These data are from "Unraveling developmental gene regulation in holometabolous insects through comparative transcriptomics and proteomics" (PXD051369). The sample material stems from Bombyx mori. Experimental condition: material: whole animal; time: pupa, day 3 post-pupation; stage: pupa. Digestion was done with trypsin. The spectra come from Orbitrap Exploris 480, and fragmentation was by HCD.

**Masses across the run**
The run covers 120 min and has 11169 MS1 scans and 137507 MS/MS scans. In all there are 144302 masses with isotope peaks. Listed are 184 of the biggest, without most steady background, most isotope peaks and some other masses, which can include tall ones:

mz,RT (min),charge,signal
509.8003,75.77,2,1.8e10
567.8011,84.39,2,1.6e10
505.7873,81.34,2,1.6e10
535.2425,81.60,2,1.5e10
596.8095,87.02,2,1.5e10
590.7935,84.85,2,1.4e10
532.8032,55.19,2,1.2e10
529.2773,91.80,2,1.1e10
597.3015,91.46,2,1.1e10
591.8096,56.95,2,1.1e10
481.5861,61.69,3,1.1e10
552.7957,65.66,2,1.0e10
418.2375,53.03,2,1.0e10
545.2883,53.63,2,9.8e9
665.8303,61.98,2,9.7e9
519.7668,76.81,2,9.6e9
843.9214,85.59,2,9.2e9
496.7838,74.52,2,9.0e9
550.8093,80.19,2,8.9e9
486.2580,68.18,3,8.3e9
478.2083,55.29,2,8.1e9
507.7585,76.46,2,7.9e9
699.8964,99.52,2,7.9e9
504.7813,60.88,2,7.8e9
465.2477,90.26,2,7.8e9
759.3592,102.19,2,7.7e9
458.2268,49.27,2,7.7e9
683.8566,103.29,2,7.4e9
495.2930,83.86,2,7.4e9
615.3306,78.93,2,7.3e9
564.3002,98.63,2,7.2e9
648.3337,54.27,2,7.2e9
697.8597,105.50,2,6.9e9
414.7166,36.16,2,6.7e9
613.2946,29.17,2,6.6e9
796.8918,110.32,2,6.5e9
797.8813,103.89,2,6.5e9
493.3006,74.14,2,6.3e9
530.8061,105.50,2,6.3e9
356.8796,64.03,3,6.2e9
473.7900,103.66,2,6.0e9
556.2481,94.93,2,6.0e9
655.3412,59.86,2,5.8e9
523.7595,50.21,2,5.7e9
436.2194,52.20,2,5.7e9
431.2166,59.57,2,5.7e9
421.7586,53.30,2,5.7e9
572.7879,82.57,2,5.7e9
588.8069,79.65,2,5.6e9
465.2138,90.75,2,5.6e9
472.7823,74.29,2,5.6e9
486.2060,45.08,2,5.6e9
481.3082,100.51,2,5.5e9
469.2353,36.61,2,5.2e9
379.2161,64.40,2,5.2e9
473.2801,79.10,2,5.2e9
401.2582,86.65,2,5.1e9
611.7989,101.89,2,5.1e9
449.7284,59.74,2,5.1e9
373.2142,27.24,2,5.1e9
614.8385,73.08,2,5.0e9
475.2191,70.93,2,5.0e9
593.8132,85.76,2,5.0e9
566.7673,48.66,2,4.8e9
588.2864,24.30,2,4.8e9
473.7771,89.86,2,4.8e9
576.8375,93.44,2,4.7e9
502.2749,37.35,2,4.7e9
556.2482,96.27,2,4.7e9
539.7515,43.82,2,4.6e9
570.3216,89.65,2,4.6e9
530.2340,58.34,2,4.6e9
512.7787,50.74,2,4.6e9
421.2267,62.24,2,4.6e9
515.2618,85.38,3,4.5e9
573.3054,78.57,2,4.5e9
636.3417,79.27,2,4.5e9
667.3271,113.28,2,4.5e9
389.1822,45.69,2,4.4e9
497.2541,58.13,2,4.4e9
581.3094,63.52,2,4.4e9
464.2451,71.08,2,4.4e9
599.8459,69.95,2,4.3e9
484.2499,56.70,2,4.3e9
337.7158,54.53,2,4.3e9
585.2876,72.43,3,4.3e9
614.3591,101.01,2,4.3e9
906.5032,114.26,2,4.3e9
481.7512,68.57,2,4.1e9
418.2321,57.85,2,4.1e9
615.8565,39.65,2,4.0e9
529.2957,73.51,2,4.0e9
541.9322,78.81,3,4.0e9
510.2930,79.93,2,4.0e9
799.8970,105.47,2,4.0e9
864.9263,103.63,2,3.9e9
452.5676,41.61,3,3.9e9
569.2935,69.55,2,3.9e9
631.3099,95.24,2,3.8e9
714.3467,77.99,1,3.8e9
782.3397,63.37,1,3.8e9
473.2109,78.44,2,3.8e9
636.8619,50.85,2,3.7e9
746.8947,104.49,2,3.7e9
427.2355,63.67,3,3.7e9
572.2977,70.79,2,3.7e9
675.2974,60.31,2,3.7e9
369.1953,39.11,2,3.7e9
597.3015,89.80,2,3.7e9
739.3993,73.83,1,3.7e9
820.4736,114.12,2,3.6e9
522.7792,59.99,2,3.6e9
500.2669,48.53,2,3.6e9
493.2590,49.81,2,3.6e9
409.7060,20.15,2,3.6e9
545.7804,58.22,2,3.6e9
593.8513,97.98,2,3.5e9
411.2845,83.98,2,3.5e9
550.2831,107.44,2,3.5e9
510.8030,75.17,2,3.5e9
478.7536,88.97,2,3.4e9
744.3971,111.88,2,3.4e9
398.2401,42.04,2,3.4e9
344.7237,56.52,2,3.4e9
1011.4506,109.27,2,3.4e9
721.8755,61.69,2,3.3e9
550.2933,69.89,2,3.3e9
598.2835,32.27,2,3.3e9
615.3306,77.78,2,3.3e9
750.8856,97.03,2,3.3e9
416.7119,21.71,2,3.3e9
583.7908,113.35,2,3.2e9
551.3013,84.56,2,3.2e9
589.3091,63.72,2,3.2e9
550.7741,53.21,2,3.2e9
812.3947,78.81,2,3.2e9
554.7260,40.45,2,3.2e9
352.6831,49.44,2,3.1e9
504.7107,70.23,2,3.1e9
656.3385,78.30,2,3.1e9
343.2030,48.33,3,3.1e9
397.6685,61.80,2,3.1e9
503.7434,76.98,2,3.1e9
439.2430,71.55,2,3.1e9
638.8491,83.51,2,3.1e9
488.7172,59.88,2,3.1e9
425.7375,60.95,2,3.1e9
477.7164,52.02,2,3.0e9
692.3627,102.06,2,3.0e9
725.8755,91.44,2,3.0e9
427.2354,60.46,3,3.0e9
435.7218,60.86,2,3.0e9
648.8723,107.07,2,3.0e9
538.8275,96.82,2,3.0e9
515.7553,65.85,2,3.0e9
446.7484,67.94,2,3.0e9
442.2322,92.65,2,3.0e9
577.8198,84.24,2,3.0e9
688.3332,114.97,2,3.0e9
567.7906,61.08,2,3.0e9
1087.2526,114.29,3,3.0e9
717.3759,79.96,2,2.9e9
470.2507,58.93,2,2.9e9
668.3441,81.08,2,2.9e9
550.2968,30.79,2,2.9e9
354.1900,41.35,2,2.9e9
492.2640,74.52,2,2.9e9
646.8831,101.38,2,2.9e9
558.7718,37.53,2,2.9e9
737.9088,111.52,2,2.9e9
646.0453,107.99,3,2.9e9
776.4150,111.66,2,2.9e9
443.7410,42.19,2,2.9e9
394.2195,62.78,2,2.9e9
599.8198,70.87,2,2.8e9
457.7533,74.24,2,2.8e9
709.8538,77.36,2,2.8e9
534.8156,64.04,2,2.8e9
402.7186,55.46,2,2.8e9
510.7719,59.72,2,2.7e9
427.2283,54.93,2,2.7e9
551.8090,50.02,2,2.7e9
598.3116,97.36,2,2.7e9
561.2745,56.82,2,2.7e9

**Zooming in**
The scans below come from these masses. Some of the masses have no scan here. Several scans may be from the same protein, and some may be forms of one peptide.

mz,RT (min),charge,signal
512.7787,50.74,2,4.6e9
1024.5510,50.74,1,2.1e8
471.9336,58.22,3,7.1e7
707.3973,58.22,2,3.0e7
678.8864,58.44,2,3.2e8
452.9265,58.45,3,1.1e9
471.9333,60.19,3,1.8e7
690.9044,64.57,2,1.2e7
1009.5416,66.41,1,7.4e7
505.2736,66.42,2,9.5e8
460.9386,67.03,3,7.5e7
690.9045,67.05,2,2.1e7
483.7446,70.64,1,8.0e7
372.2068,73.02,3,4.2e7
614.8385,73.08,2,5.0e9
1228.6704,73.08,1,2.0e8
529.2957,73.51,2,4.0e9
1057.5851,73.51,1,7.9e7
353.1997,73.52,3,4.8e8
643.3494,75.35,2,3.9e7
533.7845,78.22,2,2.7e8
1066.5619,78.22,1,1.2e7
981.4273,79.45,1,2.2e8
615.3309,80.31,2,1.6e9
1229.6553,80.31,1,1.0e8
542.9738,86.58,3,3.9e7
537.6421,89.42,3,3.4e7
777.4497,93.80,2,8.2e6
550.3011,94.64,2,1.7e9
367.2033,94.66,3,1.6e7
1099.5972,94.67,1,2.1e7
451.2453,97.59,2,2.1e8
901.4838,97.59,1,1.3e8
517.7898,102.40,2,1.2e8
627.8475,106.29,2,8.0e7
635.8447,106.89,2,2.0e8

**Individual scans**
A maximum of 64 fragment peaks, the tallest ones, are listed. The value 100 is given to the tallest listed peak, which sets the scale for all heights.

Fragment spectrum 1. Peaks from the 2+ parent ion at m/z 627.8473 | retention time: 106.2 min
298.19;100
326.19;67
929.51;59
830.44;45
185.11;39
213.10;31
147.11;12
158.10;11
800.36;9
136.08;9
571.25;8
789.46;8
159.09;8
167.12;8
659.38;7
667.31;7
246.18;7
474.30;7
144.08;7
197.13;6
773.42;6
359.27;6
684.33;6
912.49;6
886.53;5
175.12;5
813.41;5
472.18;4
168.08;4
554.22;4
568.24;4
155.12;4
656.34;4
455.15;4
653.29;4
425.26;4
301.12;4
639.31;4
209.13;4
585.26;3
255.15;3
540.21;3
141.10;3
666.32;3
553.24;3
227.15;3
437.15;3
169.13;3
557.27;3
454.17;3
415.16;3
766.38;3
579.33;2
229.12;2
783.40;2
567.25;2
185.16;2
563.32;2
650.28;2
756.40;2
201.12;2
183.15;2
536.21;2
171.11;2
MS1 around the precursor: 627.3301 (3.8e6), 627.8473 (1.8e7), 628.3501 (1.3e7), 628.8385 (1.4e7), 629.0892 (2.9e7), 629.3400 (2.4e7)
Possible identities:
1. (+26)-LWVGNGQDIVK (strong)
What each peak is: 147.11 (y1+), 159.09 (Imm-W), 201.12 (int DI-CO), 229.12 (int DI), 246.18 (y2+), 298.19 (a2+), 301.12 (int GQD), 326.19 (b2+), 359.27 (y3+), 415.16 (int NGQD), 425.26 (b3+), 474.30 (y4+), 659.38 (y6+), 756.40 (y7-NH3+), 773.42 (y7+), 813.41 (y8-NH3+), 830.44 (y8+), 912.49 (y9-NH3+), 929.51 (y9+)

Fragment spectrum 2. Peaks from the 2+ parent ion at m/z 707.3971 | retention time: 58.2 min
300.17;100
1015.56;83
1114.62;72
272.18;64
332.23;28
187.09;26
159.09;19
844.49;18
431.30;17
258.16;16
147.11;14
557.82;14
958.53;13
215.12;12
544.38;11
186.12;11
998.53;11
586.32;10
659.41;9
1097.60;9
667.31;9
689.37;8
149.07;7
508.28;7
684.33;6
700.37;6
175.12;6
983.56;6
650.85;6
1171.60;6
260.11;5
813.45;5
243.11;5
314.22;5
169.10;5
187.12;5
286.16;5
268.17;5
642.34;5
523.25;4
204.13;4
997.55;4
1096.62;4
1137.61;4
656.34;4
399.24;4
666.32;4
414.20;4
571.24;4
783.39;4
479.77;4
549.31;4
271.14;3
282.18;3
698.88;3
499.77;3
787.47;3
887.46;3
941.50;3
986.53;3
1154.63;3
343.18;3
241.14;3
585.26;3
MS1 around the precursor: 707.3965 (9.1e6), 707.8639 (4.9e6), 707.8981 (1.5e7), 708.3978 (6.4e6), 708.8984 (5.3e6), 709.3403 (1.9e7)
Possible identities:
1. LWVGNGQDIVK(cam)K (weak)
2. LWVGNGQDIVKK(cam) (very weak)
Localization is not certain.
What each peak is for the leading candidate: 147.11 (y1+), 159.09 (Imm-W), 258.16 (int WV-CO), 271.14 (int VGN), 272.18 (a2+), 286.16 (int WV), 300.17 (b2+), 314.22 (y2-H2O+), 332.23 (y2+), 343.18 (int WVG), 399.24 (b3+), 431.30 (y3+), 479.77 (y8++), 499.77 (y9-NH3++), 508.28 (y9++), 544.38 (y4+), 549.31 (y10-NH3++), 557.82 (y10++), 642.34 (y11-NH3++), 650.85 (y11++), 659.41 (y5+), 698.88 (precursor-NH3++), 787.47 (y6+), 844.49 (y7+), 941.50 (y8-NH3+), 958.53 (y8+), 997.55 (y9-H2O+), 998.53 (y9-NH3+), 1015.56 (y9+), 1096.62 (y10-H2O+), 1097.60 (y10-NH3+), 1114.62 (y10+)

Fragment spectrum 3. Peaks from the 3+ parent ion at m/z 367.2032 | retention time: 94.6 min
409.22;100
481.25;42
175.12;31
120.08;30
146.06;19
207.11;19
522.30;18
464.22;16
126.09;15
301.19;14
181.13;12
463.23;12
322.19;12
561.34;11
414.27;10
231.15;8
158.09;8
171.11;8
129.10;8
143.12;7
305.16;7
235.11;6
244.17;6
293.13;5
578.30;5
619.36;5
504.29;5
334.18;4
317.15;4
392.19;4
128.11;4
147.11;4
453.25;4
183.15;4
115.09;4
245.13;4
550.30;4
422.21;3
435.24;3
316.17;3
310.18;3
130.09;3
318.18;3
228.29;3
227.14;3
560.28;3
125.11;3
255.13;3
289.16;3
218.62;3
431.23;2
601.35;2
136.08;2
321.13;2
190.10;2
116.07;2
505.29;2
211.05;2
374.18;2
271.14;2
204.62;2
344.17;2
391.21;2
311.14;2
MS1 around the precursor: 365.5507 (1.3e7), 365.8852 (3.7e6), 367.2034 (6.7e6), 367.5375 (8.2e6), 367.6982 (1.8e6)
Possible identities:
1. (ac)-KYFPLSFR (strong)
What each peak is: 120.08 (Imm-F), 136.08 (Imm-Y), 143.12 (a1+), 158.09 (y1-NH3+), 171.11 (b1+), 175.12 (y1+), 207.11 (int SF-CO), 235.11 (int SF), 245.13 (int FP), 305.16 (y2-NH3+), 310.18 (y5++), 311.14 (int YF), 316.17 (b2-H2O+), 317.15 (b2-NH3+), 322.19 (y2+), 334.18 (b2+), 391.21 (y3-H2O+), 392.19 (y3-NH3+), 409.22 (y3+), 453.25 (a3+), 463.23 (b3-H2O+), 464.22 (b3-NH3+), 481.25 (b3+), 504.29 (y4-H2O+), 522.30 (y4+), 550.30 (precursor++), 560.28 (b4-H2O+), 578.30 (b4+), 601.35 (y5-H2O+), 619.36 (y5+)

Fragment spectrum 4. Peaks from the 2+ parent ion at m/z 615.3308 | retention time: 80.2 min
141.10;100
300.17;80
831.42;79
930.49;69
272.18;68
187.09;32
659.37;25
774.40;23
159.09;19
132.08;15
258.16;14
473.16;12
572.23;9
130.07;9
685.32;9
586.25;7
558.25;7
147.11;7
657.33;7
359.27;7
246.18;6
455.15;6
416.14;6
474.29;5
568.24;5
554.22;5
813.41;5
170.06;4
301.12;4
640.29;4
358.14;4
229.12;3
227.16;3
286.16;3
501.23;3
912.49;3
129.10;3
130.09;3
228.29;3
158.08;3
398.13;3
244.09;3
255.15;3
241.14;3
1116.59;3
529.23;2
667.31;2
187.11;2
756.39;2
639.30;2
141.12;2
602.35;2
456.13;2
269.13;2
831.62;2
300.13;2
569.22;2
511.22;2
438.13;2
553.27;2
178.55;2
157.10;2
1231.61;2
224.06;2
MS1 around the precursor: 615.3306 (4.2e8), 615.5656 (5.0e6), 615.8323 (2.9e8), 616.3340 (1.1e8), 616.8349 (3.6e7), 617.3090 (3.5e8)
Relative to scan 1, the neutral mass is about 25.03 Da lighter. The peaks in common include scan 1's y1+, y2+, y3+, y4+ and y6+.
Possible identities:
1. LWVGN(deam)GQDIVK (very strong)
What each peak is: 129.10 (y1-H2O+), 130.09 (y1-NH3+), 147.11 (y1+), 157.10 (int VG), 159.09 (Imm-W), 229.12 (int DI), 244.09 (int QD), 246.18 (y2+), 258.16 (int WV-CO), 272.18 (a2+), 286.16 (int WV), 300.17 (b2+), 301.12 (int N(deam)GQ), 358.14 (int GN(deam)GQ), 359.27 (y3+), 416.14 (int N(deam)GQD), 474.29 (y4+), 602.35 (y5+), 659.37 (y6+), 756.39 (y7-H2O+), 774.40 (y7+), 813.41 (y8-H2O+), 831.42 (y8+), 930.49 (y9+)

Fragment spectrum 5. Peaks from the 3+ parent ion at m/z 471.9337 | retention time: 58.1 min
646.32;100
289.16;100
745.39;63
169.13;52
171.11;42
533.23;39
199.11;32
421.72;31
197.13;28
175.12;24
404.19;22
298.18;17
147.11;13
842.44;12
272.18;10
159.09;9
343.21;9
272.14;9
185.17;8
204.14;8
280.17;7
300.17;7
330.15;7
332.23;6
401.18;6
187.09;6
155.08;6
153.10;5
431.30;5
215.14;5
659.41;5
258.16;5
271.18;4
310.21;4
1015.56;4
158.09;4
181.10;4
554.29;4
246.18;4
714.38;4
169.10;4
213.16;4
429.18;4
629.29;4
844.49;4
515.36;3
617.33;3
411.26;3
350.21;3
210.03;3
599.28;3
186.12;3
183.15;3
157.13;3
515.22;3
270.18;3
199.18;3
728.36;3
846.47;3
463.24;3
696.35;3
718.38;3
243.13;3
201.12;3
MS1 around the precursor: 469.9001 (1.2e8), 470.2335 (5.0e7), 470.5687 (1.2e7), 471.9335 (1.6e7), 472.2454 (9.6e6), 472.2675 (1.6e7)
Possible identities:
1. LWVGNGQDIVK(cam)K (very weak)
2. LWVGNGQDIVKK(cam) (very weak)
Localization is not certain.
What each peak is for the leading candidate: 147.11 (y1+), 159.09 (Imm-W), 272.18 (a2+), 300.17 (b2+), 332.23 (y2+), 431.30 (y3+), 659.41 (y5+), 844.49 (y7+), 1015.56 (y9+)

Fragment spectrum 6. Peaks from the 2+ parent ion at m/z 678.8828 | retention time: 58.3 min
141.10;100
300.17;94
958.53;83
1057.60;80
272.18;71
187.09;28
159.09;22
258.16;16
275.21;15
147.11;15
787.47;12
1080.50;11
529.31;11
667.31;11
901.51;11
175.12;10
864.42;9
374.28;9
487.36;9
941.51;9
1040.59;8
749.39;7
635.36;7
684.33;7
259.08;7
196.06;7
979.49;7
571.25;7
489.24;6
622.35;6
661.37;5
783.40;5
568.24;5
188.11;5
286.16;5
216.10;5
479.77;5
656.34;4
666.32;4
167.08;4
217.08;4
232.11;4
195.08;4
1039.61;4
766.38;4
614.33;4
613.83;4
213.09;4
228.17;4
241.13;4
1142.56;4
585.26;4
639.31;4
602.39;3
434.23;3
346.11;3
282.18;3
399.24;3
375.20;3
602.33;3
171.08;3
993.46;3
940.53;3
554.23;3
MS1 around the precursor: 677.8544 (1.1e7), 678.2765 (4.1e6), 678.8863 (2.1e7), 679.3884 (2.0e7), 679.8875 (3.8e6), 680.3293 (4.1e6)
Compared with scan 4, the neutral mass is about 127.10 Da heavier. Recurring here: scan 4's b2+ and y1+. Shifted by that mass: scan 4's y7+ to 901.51 (y8+ here), y8+ to 958.53 (y9+ here), y9+ to 1057.60 (y10+ here).
Possible identities:
1. LWVGNGQDIVKK (strong)
What each peak is: 147.11 (y1+), 159.09 (Imm-W), 228.17 (int VK), 258.16 (int WV-CO), 272.18 (a2+), 275.21 (y2+), 286.16 (int WV), 300.17 (b2+), 374.28 (y3+), 399.24 (b3+), 479.77 (y9++), 487.36 (y4+), 529.31 (y10++), 602.39 (y5+), 613.83 (y11-NH3++), 614.33 (y11-NH3++ M+1), 622.35 (y11++), 787.47 (y7+), 901.51 (y8+), 940.53 (y9-H2O+), 941.51 (y9-NH3+), 958.53 (y9+), 1040.59 (y10-NH3+), 1057.60 (y10+)
Another precursor seems to contribute: EM(ox)SEDFLNAER/2 at m/z 678.79, with 175.12 (y1+), 375.20 (y3+), 489.24 (y4+), 602.33 (y5+), 749.39 (y6+), 864.42 (y7+), 993.46 (y8+), 1080.50 (y9+)

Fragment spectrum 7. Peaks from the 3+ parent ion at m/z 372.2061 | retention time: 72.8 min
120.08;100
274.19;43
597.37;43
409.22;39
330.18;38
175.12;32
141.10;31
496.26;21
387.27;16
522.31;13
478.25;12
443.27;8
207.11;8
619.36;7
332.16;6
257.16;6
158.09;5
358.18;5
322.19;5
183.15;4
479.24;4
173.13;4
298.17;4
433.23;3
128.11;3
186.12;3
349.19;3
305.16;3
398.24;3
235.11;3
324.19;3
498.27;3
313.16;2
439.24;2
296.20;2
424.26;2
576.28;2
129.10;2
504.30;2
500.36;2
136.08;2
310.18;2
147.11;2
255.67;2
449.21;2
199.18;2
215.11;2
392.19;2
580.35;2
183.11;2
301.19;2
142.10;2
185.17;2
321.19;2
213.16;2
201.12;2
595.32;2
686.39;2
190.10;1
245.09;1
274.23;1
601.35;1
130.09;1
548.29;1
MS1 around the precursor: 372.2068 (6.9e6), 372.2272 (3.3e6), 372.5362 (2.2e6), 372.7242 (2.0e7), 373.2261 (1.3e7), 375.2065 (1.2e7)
Compared with scan 3, this peptide measures about 15.01 Da heavier. The peaks in common include that scan's y1+, y2+, y3+, y4+, y5+ and y5++. Moved by the same mass: scan 3's b2+ to 349.19, b3+ to 496.26.
Possible identities:
1. K(cam)YFPLSFR (weak)
2. (cam)-KYFPLSFR (very weak)
Localization is not certain.
What each peak is for the leading candidate: 120.08 (Imm-F), 136.08 (Imm-Y), 158.09 (y1-NH3+), 173.13 (int LS-CO), 175.12 (y1+), 183.11 (int LS-H2O), 201.12 (int LS), 207.11 (int SF-CO), 235.11 (int SF), 305.16 (y2-NH3+), 310.18 (y5++), 321.19 (a2+), 322.19 (y2+), 332.16 (b2-NH3+), 349.19 (b2+), 392.19 (y3-NH3+), 409.22 (y3+), 478.25 (b3-H2O+), 496.26 (b3+), 504.30 (y4-H2O+), 522.31 (y4+), 576.28 (b4-NH3+), 601.35 (y5-H2O+), 619.36 (y5+)

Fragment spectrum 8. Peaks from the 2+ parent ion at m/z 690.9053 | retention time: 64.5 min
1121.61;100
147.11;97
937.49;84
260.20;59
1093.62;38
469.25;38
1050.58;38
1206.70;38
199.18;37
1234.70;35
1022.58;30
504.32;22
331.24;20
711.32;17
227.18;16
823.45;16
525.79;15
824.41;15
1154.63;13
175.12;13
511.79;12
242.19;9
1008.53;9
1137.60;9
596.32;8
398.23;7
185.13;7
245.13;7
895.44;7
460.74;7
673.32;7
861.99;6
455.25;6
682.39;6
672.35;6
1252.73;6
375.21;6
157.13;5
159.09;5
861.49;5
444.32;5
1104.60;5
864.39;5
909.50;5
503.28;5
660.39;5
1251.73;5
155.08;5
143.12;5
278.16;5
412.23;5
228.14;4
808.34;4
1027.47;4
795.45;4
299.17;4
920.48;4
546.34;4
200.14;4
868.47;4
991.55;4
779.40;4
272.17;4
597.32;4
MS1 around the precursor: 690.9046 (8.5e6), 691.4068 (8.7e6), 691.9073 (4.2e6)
Possible identities:
1. LIYRNYNLALK (weak)
2. IIYRNYNLALK (weak)
The sequence fits with Ile and with Leu.
What each peak is for the leading candidate: 147.11 (y1+), 157.13 (int LA-CO), 185.13 (int LA), 199.18 (a2+), 200.14 (int NL-CO), 227.18 (b2+), 228.14 (int NL), 242.19 (y2-H2O+), 260.20 (y2+), 299.17 (int NLA), 331.24 (y3+), 412.23 (b6++), 444.32 (y4+), 460.74 (b7-NH3++), 469.25 (b7++), 525.79 (b8++), 546.34 (b4+), 660.39 (b5+), 682.39 (precursor-NH3++), 795.45 (a6+), 823.45 (b6+), 909.50 (a7+), 937.49 (b7+), 1022.58 (a8+), 1050.58 (b8+), 1093.62 (a9+), 1121.61 (b9+), 1137.60 (y9-NH3+), 1154.63 (y9+), 1206.70 (a10+), 1234.70 (b10+)

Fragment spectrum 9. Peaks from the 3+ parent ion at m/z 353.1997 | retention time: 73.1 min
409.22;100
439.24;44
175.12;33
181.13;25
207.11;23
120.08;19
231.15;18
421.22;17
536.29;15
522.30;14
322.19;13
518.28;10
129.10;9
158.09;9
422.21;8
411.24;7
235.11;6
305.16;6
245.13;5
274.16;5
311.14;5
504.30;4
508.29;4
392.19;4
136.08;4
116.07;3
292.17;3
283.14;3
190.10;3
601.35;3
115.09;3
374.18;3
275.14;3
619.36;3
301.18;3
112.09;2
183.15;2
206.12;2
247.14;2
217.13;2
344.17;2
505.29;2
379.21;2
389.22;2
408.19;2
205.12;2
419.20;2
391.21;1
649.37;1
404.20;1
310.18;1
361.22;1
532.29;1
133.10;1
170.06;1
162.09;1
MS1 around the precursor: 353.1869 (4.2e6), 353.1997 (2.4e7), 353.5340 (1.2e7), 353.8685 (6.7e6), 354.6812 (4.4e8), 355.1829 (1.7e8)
Against scan 3, the neutral mass is about 42.01 Da lighter. Recurring here: that scan's y1+, y2+, y3+, y4+, y5+ and y5++. Shifted by that mass: that scan's b2+ to 292.17, b3+ to 439.24, b4+ to 536.29.
Possible identities:
1. KYFPLSFR (very strong)
What each peak is: 112.09 (Imm-R-NH3), 120.08 (Imm-F), 136.08 (Imm-Y), 158.09 (y1-NH3+), 175.12 (y1+), 205.12 (y3++), 207.11 (int SF-CO), 217.13 (int FP-CO), 235.11 (int SF), 245.13 (int FP), 274.16 (b2-H2O+), 275.14 (b2-NH3+), 283.14 (int YF-CO), 292.17 (b2+), 301.18 (y5-H2O++), 305.16 (y2-NH3+), 310.18 (y5++), 311.14 (int YF), 322.19 (y2+), 391.21 (y3-H2O+), 392.19 (y3-NH3+), 408.19 (int YFP), 409.22 (y3+), 411.24 (a3+), 421.22 (b3-H2O+), 439.24 (b3+), 504.30 (y4-H2O+), 508.29 (a4+), 518.28 (b4-H2O+), 522.30 (y4+), 536.29 (b4+), 601.35 (y5-H2O+), 619.36 (y5+), 649.37 (b5+)

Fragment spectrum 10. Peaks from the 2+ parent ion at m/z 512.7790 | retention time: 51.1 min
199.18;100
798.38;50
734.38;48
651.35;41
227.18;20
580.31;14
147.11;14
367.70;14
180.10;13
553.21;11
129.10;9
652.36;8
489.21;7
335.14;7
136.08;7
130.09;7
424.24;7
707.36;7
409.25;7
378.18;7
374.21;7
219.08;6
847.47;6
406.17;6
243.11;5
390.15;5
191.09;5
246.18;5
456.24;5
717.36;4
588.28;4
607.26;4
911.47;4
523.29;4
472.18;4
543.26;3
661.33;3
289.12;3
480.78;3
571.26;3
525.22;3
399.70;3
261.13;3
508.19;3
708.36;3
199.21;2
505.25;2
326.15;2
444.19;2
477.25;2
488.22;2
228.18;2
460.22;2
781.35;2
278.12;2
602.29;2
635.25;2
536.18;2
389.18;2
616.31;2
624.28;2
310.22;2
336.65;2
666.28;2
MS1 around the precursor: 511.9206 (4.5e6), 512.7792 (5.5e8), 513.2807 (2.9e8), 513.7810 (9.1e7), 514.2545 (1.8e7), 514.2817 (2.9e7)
Possible identities:
1. LIM(ox)AGNYVK (very strong)
What each peak is: 129.10 (y1-H2O+), 130.09 (y1-NH3+), 136.08 (Imm-Y), 147.11 (y1+), 191.09 (int M(ox)A-CO), 199.18 (a2+), 219.08 (int M(ox)A), 227.18 (b2+), 243.11 (int AGN), 246.18 (y2+), 261.13 (int IM(ox)), 278.12 (int NY), 310.22 (b3-CH4SO+), 335.14 (int GNY), 367.70 (y7-CH4SO++), 374.21 (b3+), 389.18 (int IM(ox)AG), 390.15 (int M(ox)AGN), 399.70 (y7++), 406.17 (int AGNY), 409.25 (y3+), 424.24 (y8-CH4SO++), 456.24 (y8++), 480.78 (precursor-CH4SO++), 523.29 (y4+), 580.31 (y5+), 616.31 (b6+), 651.35 (y6+), 734.38 (y7-CH4SO+), 781.35 (y7-NH3+), 798.38 (y7+), 847.47 (y8-CH4SO+), 911.47 (y8+)

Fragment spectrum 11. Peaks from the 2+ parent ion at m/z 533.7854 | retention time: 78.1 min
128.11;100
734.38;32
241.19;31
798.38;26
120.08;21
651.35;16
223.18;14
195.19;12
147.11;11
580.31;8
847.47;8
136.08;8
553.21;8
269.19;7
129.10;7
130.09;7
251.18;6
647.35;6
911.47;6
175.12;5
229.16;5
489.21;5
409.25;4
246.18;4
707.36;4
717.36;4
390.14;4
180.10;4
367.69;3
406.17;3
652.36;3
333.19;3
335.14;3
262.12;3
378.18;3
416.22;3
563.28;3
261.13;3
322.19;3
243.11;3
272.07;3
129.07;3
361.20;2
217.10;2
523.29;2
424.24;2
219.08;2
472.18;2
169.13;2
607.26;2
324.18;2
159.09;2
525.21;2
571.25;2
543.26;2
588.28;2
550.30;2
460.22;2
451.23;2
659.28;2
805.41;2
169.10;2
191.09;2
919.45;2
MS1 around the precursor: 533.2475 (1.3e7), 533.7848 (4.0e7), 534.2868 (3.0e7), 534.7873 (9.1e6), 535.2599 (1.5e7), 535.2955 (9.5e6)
Compared with scan 10, this peptide measures about 42.01 Da heavier. The peaks in common include that scan's y1+, y2+, y3+, y4+, y5+, y6+, y7+ and y8+. Shifted by that mass: scan 10's b2+ to 269.19, b3+ to 416.22.
Possible identities:
1. (ac)-LIM(ox)AGNYVK (strong)
What each peak is: 128.11 (a1+), 129.07 (int AG), 129.10 (y1-H2O+), 130.09 (y1-NH3+), 136.08 (Imm-Y), 147.11 (y1+), 191.09 (int M(ox)A-CO), 219.08 (int M(ox)A), 229.16 (y2-NH3+), 241.19 (a2+), 243.11 (int AGN), 246.18 (y2+), 251.18 (b2-H2O+), 261.13 (int IM(ox)), 269.19 (b2+), 335.14 (int GNY), 390.14 (int M(ox)AGN), 406.17 (int AGNY), 409.25 (y3+), 416.22 (b3+), 523.29 (y4+), 563.28 (y5-NH3+), 580.31 (y5+), 651.35 (y6+), 734.38 (y7-CH4SO+), 798.38 (y7+), 847.47 (y8-CH4SO+), 911.47 (y8+)

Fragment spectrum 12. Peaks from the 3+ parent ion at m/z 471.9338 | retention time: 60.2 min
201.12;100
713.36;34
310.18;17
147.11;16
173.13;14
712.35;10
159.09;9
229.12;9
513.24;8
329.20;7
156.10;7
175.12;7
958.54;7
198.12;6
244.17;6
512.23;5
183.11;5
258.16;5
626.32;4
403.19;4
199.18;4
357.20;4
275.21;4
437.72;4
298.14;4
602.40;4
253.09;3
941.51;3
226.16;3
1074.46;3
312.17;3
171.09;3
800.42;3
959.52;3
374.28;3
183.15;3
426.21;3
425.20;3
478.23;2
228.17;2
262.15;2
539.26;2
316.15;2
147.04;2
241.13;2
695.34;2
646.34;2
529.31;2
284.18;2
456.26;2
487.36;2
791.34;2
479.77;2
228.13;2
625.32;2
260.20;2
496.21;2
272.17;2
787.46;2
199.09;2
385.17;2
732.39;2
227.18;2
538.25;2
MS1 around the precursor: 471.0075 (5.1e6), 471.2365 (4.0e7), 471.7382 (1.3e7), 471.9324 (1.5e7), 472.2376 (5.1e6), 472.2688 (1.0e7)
Relative to scan 6, this peptide measures about 57.03 Da heavier. Shared peaks include scan 6's y2+, y3+, y4+, y5+, y7+, y9+, y9++ and y10++. Moved by the same mass: that scan's b2+ to 357.20, b3+ to 456.26.
Possible identities:
1. (cam)-LWVGNGQDIVKK (moderate)
What each peak is: 147.11 (y1+), 159.09 (Imm-W), 275.21 (y2+), 329.20 (a2+), 357.20 (b2+), 374.28 (y3+), 456.26 (b3+), 479.77 (y9++), 487.36 (y4+), 529.31 (y10++), 602.40 (y5+), 787.46 (y7+), 941.51 (y9-NH3+), 958.54 (y9+)

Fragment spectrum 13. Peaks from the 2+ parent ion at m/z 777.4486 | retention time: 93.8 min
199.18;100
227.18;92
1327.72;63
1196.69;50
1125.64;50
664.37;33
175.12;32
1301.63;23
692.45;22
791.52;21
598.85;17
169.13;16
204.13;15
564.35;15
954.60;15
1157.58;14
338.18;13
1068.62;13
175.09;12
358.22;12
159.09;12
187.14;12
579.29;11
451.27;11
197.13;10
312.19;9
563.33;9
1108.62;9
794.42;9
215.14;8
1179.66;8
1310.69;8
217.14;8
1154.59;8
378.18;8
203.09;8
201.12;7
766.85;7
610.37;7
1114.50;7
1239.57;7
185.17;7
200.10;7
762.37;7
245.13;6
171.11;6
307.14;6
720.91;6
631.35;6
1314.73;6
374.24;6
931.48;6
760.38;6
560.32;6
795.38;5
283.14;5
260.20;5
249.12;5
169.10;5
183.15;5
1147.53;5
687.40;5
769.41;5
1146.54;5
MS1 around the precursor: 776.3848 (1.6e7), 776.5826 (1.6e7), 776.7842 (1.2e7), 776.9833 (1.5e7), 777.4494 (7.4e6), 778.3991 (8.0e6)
Possible identities:
1. LIMAGNYVKIIYR (weak)
2. LIMAGNYVKLIYR (weak)
The sequence fits with Ile and with Leu.
What each peak is for the leading candidate: 175.09 (int MA-CO), 175.12 (y1+), 199.18 (a2+), 203.09 (int MA), 227.18 (b2+), 338.18 (y2+), 358.22 (b3+), 451.27 (y3+), 563.33 (y9++), 564.35 (y4+), 598.85 (y10++), 664.37 (y11++), 692.45 (y5+), 720.91 (y12++), 791.52 (y6+), 1068.62 (y8+), 1108.62 (y9-NH3+), 1125.64 (y9+), 1179.66 (y10-NH3+), 1196.69 (y10+), 1310.69 (y11-NH3+), 1327.72 (y11+)

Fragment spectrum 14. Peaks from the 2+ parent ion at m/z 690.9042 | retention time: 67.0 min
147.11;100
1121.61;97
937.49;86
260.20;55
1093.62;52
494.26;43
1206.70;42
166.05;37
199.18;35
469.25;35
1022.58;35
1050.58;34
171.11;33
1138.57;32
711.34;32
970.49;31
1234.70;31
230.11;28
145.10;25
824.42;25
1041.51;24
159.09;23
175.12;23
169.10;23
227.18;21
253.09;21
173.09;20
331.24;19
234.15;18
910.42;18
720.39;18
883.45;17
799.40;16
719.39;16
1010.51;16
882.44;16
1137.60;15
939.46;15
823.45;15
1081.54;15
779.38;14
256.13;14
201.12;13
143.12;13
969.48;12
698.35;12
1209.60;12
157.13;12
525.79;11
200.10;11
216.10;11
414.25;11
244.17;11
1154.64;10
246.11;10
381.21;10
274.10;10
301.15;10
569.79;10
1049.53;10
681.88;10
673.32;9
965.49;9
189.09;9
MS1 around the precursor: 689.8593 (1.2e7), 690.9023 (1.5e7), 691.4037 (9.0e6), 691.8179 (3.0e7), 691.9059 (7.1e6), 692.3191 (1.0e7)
Possible identities:
1. LIYRNYNLALK (weak)
2. IIYRNYNLALK (weak)
The sequence fits with Ile and with Leu.
What each peak is for the leading candidate: 147.11 (y1+), 199.18 (a2+), 227.18 (b2+), 260.20 (y2+), 331.24 (y3+), 469.25 (b7++), 525.79 (b8++), 823.45 (b6+), 937.49 (b7+), 1022.58 (a8+), 1050.58 (b8+), 1093.62 (a9+), 1121.61 (b9+), 1154.64 (y9+), 1206.70 (a10+), 1234.70 (b10+)

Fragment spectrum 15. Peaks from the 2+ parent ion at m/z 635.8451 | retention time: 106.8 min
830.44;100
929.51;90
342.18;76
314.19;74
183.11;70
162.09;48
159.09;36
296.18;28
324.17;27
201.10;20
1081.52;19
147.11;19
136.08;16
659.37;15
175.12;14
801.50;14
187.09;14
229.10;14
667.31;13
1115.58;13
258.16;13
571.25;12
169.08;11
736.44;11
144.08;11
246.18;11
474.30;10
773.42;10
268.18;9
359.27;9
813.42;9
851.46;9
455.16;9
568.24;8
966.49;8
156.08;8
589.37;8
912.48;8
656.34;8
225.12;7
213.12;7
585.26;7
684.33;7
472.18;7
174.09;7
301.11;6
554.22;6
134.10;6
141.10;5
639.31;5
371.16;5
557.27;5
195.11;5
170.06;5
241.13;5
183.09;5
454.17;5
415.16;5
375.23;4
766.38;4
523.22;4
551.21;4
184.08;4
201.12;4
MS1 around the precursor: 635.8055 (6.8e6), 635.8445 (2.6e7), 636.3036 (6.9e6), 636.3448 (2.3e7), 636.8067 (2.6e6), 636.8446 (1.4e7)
Compared with scan 1, this peptide measures about 16.00 Da heavier. Recurring here: scan 1's y1+, y2+, y3+, y4+, y6+, y7+, y8+ and y9+. Moved by the same mass: that scan's b2+ to 342.18.
Possible identities:
1. (ac)-LWVGNGQDIVK (moderate)
What each peak is: 147.11 (y1+), 159.09 (Imm-W), 229.10 (int GNG), 246.18 (y2+), 301.11 (int GQD), 314.19 (a2+), 324.17 (b2-H2O+), 342.18 (b2+), 359.27 (y3+), 415.16 (int NGQD), 474.30 (y4+), 659.37 (y6+), 773.42 (y7+), 813.42 (y8-NH3+), 830.44 (y8+), 912.48 (y9-NH3+), 929.51 (y9+), 1115.58 (y10+)

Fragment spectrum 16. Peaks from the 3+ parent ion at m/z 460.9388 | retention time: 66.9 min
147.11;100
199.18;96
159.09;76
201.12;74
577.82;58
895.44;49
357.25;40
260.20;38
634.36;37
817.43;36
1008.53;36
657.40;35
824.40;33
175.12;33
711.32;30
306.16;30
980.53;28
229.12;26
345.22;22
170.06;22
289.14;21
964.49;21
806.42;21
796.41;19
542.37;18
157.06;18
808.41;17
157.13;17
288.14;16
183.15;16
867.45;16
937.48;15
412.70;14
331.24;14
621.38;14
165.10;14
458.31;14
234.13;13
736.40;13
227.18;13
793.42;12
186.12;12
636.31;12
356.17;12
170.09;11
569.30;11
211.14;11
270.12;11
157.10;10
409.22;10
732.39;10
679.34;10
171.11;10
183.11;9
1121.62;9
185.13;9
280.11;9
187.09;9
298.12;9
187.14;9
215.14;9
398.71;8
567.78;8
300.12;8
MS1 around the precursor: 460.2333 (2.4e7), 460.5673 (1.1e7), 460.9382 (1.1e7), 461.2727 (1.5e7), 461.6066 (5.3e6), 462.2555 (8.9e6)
Possible identities:
1. LIYRNYNLALK (weak)
2. IIYRNYNLALK (weak)
The sequence fits with Ile and with Leu.
What each peak is for the leading candidate: 147.11 (y1+), 199.18 (a2+), 227.18 (b2+), 260.20 (y2+), 331.24 (y3+), 577.82 (y9++), 634.36 (y10++), 806.42 (b6-NH3+), 937.48 (b7+), 1121.62 (b9+)

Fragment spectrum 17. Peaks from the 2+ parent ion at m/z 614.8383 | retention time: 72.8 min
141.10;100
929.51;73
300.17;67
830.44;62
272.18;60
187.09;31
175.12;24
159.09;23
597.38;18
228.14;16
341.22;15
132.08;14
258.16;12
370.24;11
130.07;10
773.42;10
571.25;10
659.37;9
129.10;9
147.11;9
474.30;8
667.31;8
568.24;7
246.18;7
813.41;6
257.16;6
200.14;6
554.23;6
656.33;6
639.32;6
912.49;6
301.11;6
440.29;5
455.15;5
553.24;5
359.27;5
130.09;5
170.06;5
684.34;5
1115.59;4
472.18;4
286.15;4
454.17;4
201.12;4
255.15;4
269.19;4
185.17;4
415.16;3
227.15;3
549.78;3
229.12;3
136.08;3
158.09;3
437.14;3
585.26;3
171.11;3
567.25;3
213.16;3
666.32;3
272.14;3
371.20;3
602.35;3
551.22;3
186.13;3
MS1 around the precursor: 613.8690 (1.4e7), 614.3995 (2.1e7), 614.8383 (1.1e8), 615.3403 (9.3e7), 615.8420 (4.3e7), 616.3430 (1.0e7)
Against scan 4, this peptide measures about 0.98 Da lighter. Shared peaks include scan 4's b2+, y1+, y2+, y3+, y4+, y5+ and y6+. Moved by the same mass: that scan's y7+ to 773.42, y8+ to 830.44, y9+ to 929.51.
Possible identities:
1. LWVGNGQDIVK (very strong)
What each peak is: 129.10 (y1-H2O+), 130.09 (y1-NH3+), 147.11 (y1+), 159.09 (Imm-W), 185.17 (int IV-CO), 201.12 (int DI-CO), 213.16 (int IV), 229.12 (int DI), 246.18 (y2+), 258.16 (int WV-CO), 272.18 (a2+), 286.15 (int WV), 300.17 (b2+), 301.11 (int GQD), 359.27 (y3+), 415.16 (int NGQD), 474.30 (y4+), 549.78 (y10-NH3++), 602.35 (y5+), 659.37 (y6+), 773.42 (y7+), 813.41 (y8-NH3+), 830.44 (y8+), 912.49 (y9-NH3+), 929.51 (y9+), 1115.59 (y10+)

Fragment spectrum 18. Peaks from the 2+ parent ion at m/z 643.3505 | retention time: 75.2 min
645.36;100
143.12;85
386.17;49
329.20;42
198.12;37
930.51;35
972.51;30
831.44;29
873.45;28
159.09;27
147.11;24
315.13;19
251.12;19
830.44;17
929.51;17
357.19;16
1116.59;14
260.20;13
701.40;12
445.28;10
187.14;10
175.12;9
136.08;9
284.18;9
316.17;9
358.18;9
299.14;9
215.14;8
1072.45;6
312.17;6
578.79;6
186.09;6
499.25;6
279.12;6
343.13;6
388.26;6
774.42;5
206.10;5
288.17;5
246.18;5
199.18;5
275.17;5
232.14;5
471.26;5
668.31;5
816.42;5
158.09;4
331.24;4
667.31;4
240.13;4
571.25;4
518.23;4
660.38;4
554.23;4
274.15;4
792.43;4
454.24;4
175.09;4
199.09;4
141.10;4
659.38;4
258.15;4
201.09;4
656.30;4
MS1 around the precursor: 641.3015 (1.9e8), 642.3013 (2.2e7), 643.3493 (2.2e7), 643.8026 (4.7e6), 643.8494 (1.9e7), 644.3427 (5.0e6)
Relative to scan 17, this peptide measures about 57.02 Da heavier. The peaks in common include that scan's y1+, y2+, y6+, y8+ and y9+. Shifted by that mass: scan 17's b2+ to 357.19.
Possible identities:
1. (cam)-LWVGNGQDIVK (weak)
What each peak is: 143.12 (a1+), 147.11 (y1+), 159.09 (Imm-W), 246.18 (y2+), 329.20 (a2+), 357.19 (b2+), 659.38 (y6+), 830.44 (y8+), 929.51 (y9+)

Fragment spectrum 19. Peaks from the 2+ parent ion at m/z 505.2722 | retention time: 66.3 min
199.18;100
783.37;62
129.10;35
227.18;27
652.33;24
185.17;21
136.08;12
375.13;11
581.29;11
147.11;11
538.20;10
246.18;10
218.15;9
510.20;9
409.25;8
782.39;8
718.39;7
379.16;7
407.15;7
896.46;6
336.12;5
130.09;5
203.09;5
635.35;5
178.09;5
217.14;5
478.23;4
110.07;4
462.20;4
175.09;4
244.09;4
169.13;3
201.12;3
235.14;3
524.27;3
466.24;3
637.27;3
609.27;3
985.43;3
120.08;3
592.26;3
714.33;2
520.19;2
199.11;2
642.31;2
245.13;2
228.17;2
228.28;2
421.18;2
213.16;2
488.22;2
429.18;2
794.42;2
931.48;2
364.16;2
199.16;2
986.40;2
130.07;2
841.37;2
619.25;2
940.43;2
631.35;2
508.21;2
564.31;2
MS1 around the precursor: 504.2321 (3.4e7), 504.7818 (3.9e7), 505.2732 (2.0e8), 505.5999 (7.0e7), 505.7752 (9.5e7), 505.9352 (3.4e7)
Compared with scan 10, the neutral mass is about 15.01 Da lighter. Shared peaks include that scan's b2+, y1+, y2+ and y3+. Moved by the same mass: scan 10's y7+ to 783.37, y8+ to 896.46.
Possible identities:
1. LIMAGN(deam)YVK (very strong)
What each peak is: 129.10 (y1-H2O+), 130.09 (y1-NH3+), 136.08 (Imm-Y), 147.11 (y1+), 175.09 (int MA-CO), 199.18 (a2+), 203.09 (int MA), 217.14 (int IM-CO), 227.18 (b2+), 244.09 (int AGN(deam)), 245.13 (int IM), 246.18 (y2+), 336.12 (int GN(deam)Y), 375.13 (int MAGN(deam)), 409.25 (y3+), 524.27 (y4+), 581.29 (y5+), 652.33 (y6+), 783.37 (y7+), 896.46 (y8+)

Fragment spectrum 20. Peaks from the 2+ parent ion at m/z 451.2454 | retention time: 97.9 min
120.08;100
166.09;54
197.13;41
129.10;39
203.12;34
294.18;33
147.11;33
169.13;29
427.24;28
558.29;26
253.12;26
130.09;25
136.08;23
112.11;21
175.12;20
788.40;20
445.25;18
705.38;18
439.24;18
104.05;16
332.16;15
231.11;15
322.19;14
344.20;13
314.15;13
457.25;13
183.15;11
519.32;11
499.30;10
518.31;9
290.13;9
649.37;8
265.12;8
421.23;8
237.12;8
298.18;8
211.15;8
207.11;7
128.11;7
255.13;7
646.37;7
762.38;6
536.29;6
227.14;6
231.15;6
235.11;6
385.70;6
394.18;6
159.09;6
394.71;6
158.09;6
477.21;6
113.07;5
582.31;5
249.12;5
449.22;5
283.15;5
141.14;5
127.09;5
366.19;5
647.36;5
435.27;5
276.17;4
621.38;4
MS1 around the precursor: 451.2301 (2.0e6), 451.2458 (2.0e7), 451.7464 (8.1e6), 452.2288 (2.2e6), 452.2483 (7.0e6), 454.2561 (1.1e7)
Against scan 9, this peptide measures about 156.10 Da lighter. Recurring here: scan 9's b3+, b4+ and b5+. Shifted by that mass: scan 9's y2+ to 166.09 (y1+ here), y3+ to 253.12 (y2+ here).
Possible identities:
1. KYFPLSF (strong)
What each peak is: 120.08 (Imm-F), 136.08 (Imm-Y), 166.09 (y1+), 235.11 (y2-H2O+), 253.12 (y2+), 298.18 (int PLS), 421.23 (b3-H2O+), 439.24 (b3+), 445.25 (y4-H2O+), 536.29 (b4+), 621.38 (a5+), 649.37 (b5+)

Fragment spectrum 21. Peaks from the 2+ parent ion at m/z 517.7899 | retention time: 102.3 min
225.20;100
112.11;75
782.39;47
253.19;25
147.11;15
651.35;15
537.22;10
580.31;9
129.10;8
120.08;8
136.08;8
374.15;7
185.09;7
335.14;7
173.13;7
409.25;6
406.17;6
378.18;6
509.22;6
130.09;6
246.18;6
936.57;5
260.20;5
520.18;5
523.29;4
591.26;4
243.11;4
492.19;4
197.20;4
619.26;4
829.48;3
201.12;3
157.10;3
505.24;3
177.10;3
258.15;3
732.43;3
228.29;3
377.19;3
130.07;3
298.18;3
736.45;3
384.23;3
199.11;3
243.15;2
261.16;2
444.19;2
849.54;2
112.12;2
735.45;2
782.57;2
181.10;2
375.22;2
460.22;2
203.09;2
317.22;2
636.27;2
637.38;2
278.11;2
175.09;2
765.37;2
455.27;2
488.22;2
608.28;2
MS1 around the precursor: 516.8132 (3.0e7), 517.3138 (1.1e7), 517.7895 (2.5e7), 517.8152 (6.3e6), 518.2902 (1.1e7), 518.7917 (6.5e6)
Compared with scan 10, this peptide measures about 10.02 Da heavier. Shared peaks include scan 10's y1+, y2+, y3+, y4+, y5+ and y6+. Moved by the same mass: scan 10's b3+ to 384.23.
Possible identities:
1. (+26)-LIMAGNYVK (moderate)
What each peak is: 112.11 (a1+), 129.10 (y1-H2O+), 130.09 (y1-NH3+), 136.08 (Imm-Y), 147.11 (y1+), 175.09 (int MA-CO), 203.09 (int MA), 225.20 (a2+), 243.11 (int AGN), 246.18 (y2+), 253.19 (b2+), 278.11 (int NY), 335.14 (int GNY), 374.15 (int MAGN), 384.23 (b3+), 406.17 (int AGNY), 409.25 (y3+), 455.27 (b4+), 523.29 (y4+), 580.31 (y5+), 651.35 (y6+), 782.39 (y7+)

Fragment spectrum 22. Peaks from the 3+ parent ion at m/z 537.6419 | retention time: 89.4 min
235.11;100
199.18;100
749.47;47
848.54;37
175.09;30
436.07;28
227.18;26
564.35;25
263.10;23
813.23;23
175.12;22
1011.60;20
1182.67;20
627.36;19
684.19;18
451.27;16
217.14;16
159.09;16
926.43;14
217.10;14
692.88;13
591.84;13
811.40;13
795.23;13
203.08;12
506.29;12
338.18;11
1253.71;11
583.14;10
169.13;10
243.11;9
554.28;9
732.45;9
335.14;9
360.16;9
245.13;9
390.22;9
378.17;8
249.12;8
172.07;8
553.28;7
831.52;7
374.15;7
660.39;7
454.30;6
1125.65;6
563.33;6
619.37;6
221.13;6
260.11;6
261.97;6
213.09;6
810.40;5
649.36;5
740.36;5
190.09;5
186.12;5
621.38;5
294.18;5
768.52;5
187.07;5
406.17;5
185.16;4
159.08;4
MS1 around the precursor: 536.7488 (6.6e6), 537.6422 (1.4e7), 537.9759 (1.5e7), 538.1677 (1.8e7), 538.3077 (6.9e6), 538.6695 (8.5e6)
Possible identities:
1. LIMAGNYVK(cam)IIYR (very weak)
2. LIMAGNYVK(cam)LIYR (very weak)
The sequence fits with Ile and with Leu.
What each peak is for the leading candidate: 172.07 (int GN), 175.09 (int MA-CO), 175.12 (y1+), 199.18 (a2+), 203.08 (int MA), 217.14 (int IM-CO), 227.18 (b2+), 243.11 (int AGN), 245.13 (int IM), 260.11 (int MAG), 335.14 (int GNY), 338.18 (y2+), 374.15 (int MAGN), 451.27 (y3+), 563.33 (y8++), 564.35 (y4+), 591.84 (y9++), 627.36 (y10++), 692.88 (y11++), 749.47 (y5+), 848.54 (y6+), 1011.60 (y7+), 1125.65 (y8+), 1182.67 (y9+), 1253.71 (y10+)

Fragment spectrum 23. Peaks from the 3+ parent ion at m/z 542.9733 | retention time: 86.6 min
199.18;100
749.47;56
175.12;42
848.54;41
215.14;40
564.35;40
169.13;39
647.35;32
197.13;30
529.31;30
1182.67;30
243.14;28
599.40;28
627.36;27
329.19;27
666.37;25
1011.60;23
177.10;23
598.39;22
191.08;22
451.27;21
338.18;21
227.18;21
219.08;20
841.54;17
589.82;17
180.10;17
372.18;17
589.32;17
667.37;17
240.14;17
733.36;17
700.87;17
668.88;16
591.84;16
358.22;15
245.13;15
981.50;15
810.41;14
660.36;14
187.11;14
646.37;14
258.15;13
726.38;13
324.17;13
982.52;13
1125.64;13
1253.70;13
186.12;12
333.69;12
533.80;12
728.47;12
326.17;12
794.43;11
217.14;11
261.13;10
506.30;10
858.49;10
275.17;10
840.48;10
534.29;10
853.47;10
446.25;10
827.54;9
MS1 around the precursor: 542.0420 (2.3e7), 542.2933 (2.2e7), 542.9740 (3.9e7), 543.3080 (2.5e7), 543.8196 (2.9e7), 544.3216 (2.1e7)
Possible identities:
1. LIM(ox)AGNYVK(cam)IIYR (weak)
2. LIM(ox)AGNYVK(cam)LIYR (weak)
The sequence fits with Ile and with Leu.
What each peak is for the leading candidate: 175.12 (y1+), 199.18 (a2+), 227.18 (b2+), 338.18 (y2+), 451.27 (y3+), 506.30 (y7++), 564.35 (y4+), 591.84 (y9++), 627.36 (y10++), 668.88 (y11-CH4SO++), 700.87 (y11++), 749.47 (y5+), 848.54 (y6+), 1011.60 (y7+), 1125.64 (y8+), 1182.67 (y9+), 1253.70 (y10+)

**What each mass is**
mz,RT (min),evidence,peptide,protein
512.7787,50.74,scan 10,LIM(ox)AGNYVK,Low molecular mass lipoprotein PBMHP-12 (P09335)
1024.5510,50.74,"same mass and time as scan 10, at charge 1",LIM(ox)AGNYVK,Low molecular mass lipoprotein PBMHP-12 (P09335)
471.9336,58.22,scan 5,LWVGNGQDIVK(cam)K (only a guess),"Low molecular mass lipoprotein PBMHP-12 (P09335), if the peptide is right"
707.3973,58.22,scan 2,LWVGNGQDIVK(cam)K (only a guess),"Low molecular mass lipoprotein PBMHP-12 (P09335), if the peptide is right"
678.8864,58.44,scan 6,LWVGNGQDIVKK,Low molecular mass lipoprotein PBMHP-12 (P09335)
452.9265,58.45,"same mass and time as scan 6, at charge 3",LWVGNGQDIVKK,Low molecular mass lipoprotein PBMHP-12 (P09335)
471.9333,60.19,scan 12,(cam)-LWVGNGQDIVKK (uncertain),"Low molecular mass lipoprotein PBMHP-12 (P09335), if the peptide is right"
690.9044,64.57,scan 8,LIYRNYNLALK (I or L uncertain),Low molecular mass lipoprotein PBMHP-12 (P09335) (or a close relative)
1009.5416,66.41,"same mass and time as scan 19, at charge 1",LIMAGN(deam)YVK,Low molecular mass lipoprotein PBMHP-12 (P09335)
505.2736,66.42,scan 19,LIMAGN(deam)YVK,Low molecular mass lipoprotein PBMHP-12 (P09335)
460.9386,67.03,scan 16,LIYRNYNLALK (I or L uncertain),Low molecular mass lipoprotein PBMHP-12 (P09335) (or a close relative)
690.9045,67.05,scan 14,LIYRNYNLALK (I or L uncertain),Low molecular mass lipoprotein PBMHP-12 (P09335) (or a close relative)
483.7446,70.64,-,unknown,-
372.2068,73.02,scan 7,K(cam)YFPLSFR (site uncertain),Low molecular mass lipoprotein PBMHP-12 (P09335)
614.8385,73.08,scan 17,LWVGNGQDIVK,Low molecular mass lipoprotein PBMHP-12 (P09335)
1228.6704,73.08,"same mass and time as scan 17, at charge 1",LWVGNGQDIVK,Low molecular mass lipoprotein PBMHP-12 (P09335)
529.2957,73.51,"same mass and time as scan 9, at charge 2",KYFPLSFR,Low molecular mass lipoprotein PBMHP-12 (P09335)
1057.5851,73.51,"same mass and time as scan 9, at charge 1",KYFPLSFR,Low molecular mass lipoprotein PBMHP-12 (P09335)
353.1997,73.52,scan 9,KYFPLSFR,Low molecular mass lipoprotein PBMHP-12 (P09335)
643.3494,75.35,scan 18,(cam)-LWVGNGQDIVK (uncertain),"Low molecular mass lipoprotein PBMHP-12 (P09335), if the peptide is right"
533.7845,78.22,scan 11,(ac)-LIM(ox)AGNYVK,Low molecular mass lipoprotein PBMHP-12 (P09335)
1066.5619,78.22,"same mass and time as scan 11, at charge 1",(ac)-LIM(ox)AGNYVK,Low molecular mass lipoprotein PBMHP-12 (P09335)
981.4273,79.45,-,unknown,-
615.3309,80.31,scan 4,LWVGN(deam)GQDIVK,Low molecular mass lipoprotein PBMHP-12 (P09335)
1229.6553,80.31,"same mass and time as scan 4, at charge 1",LWVGN(deam)GQDIVK,Low molecular mass lipoprotein PBMHP-12 (P09335)
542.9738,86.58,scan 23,LIM(ox)AGNYVK(cam)IIYR (I or L uncertain),Low molecular mass lipoprotein PBMHP-12 (P09335)
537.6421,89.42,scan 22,LIMAGNYVK(cam)IIYR (only a guess),"Low molecular mass lipoprotein PBMHP-12 (P09335), if the peptide is right"
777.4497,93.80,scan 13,LIMAGNYVKIIYR (I or L uncertain),Low molecular mass lipoprotein PBMHP-12 (P09335)
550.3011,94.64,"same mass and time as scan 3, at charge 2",(ac)-KYFPLSFR,Low molecular mass lipoprotein PBMHP-12 (P09335)
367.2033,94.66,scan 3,(ac)-KYFPLSFR,Low molecular mass lipoprotein PBMHP-12 (P09335)
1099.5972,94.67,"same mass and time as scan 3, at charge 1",(ac)-KYFPLSFR,Low molecular mass lipoprotein PBMHP-12 (P09335)
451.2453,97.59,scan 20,KYFPLSF,Low molecular mass lipoprotein PBMHP-12 (P09335)
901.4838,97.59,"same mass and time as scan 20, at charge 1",KYFPLSF,Low molecular mass lipoprotein PBMHP-12 (P09335)
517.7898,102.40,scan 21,(+26)-LIMAGNYVK (uncertain),"Low molecular mass lipoprotein PBMHP-12 (P09335), if the peptide is right"
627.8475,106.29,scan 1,(+26)-LWVGNGQDIVK,Low molecular mass lipoprotein PBMHP-12 (P09335)
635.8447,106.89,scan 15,(ac)-LWVGNGQDIVK (uncertain),"Low molecular mass lipoprotein PBMHP-12 (P09335), if the peptide is right"

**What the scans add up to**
- Scans 1, 3, 4, 6, 7, 8, 9, 10, 11, 13, 14, 16, 17, 19, 20 and 23: 7 peptides of Low molecular mass lipoprotein PBMHP-12 (P09335). These scans cover residues 87-125 of its 264 residues. 1 of the peptides could also come from a close relative. Scans 2, 5, 12, 15, 18, 21 and 22 may belong here too.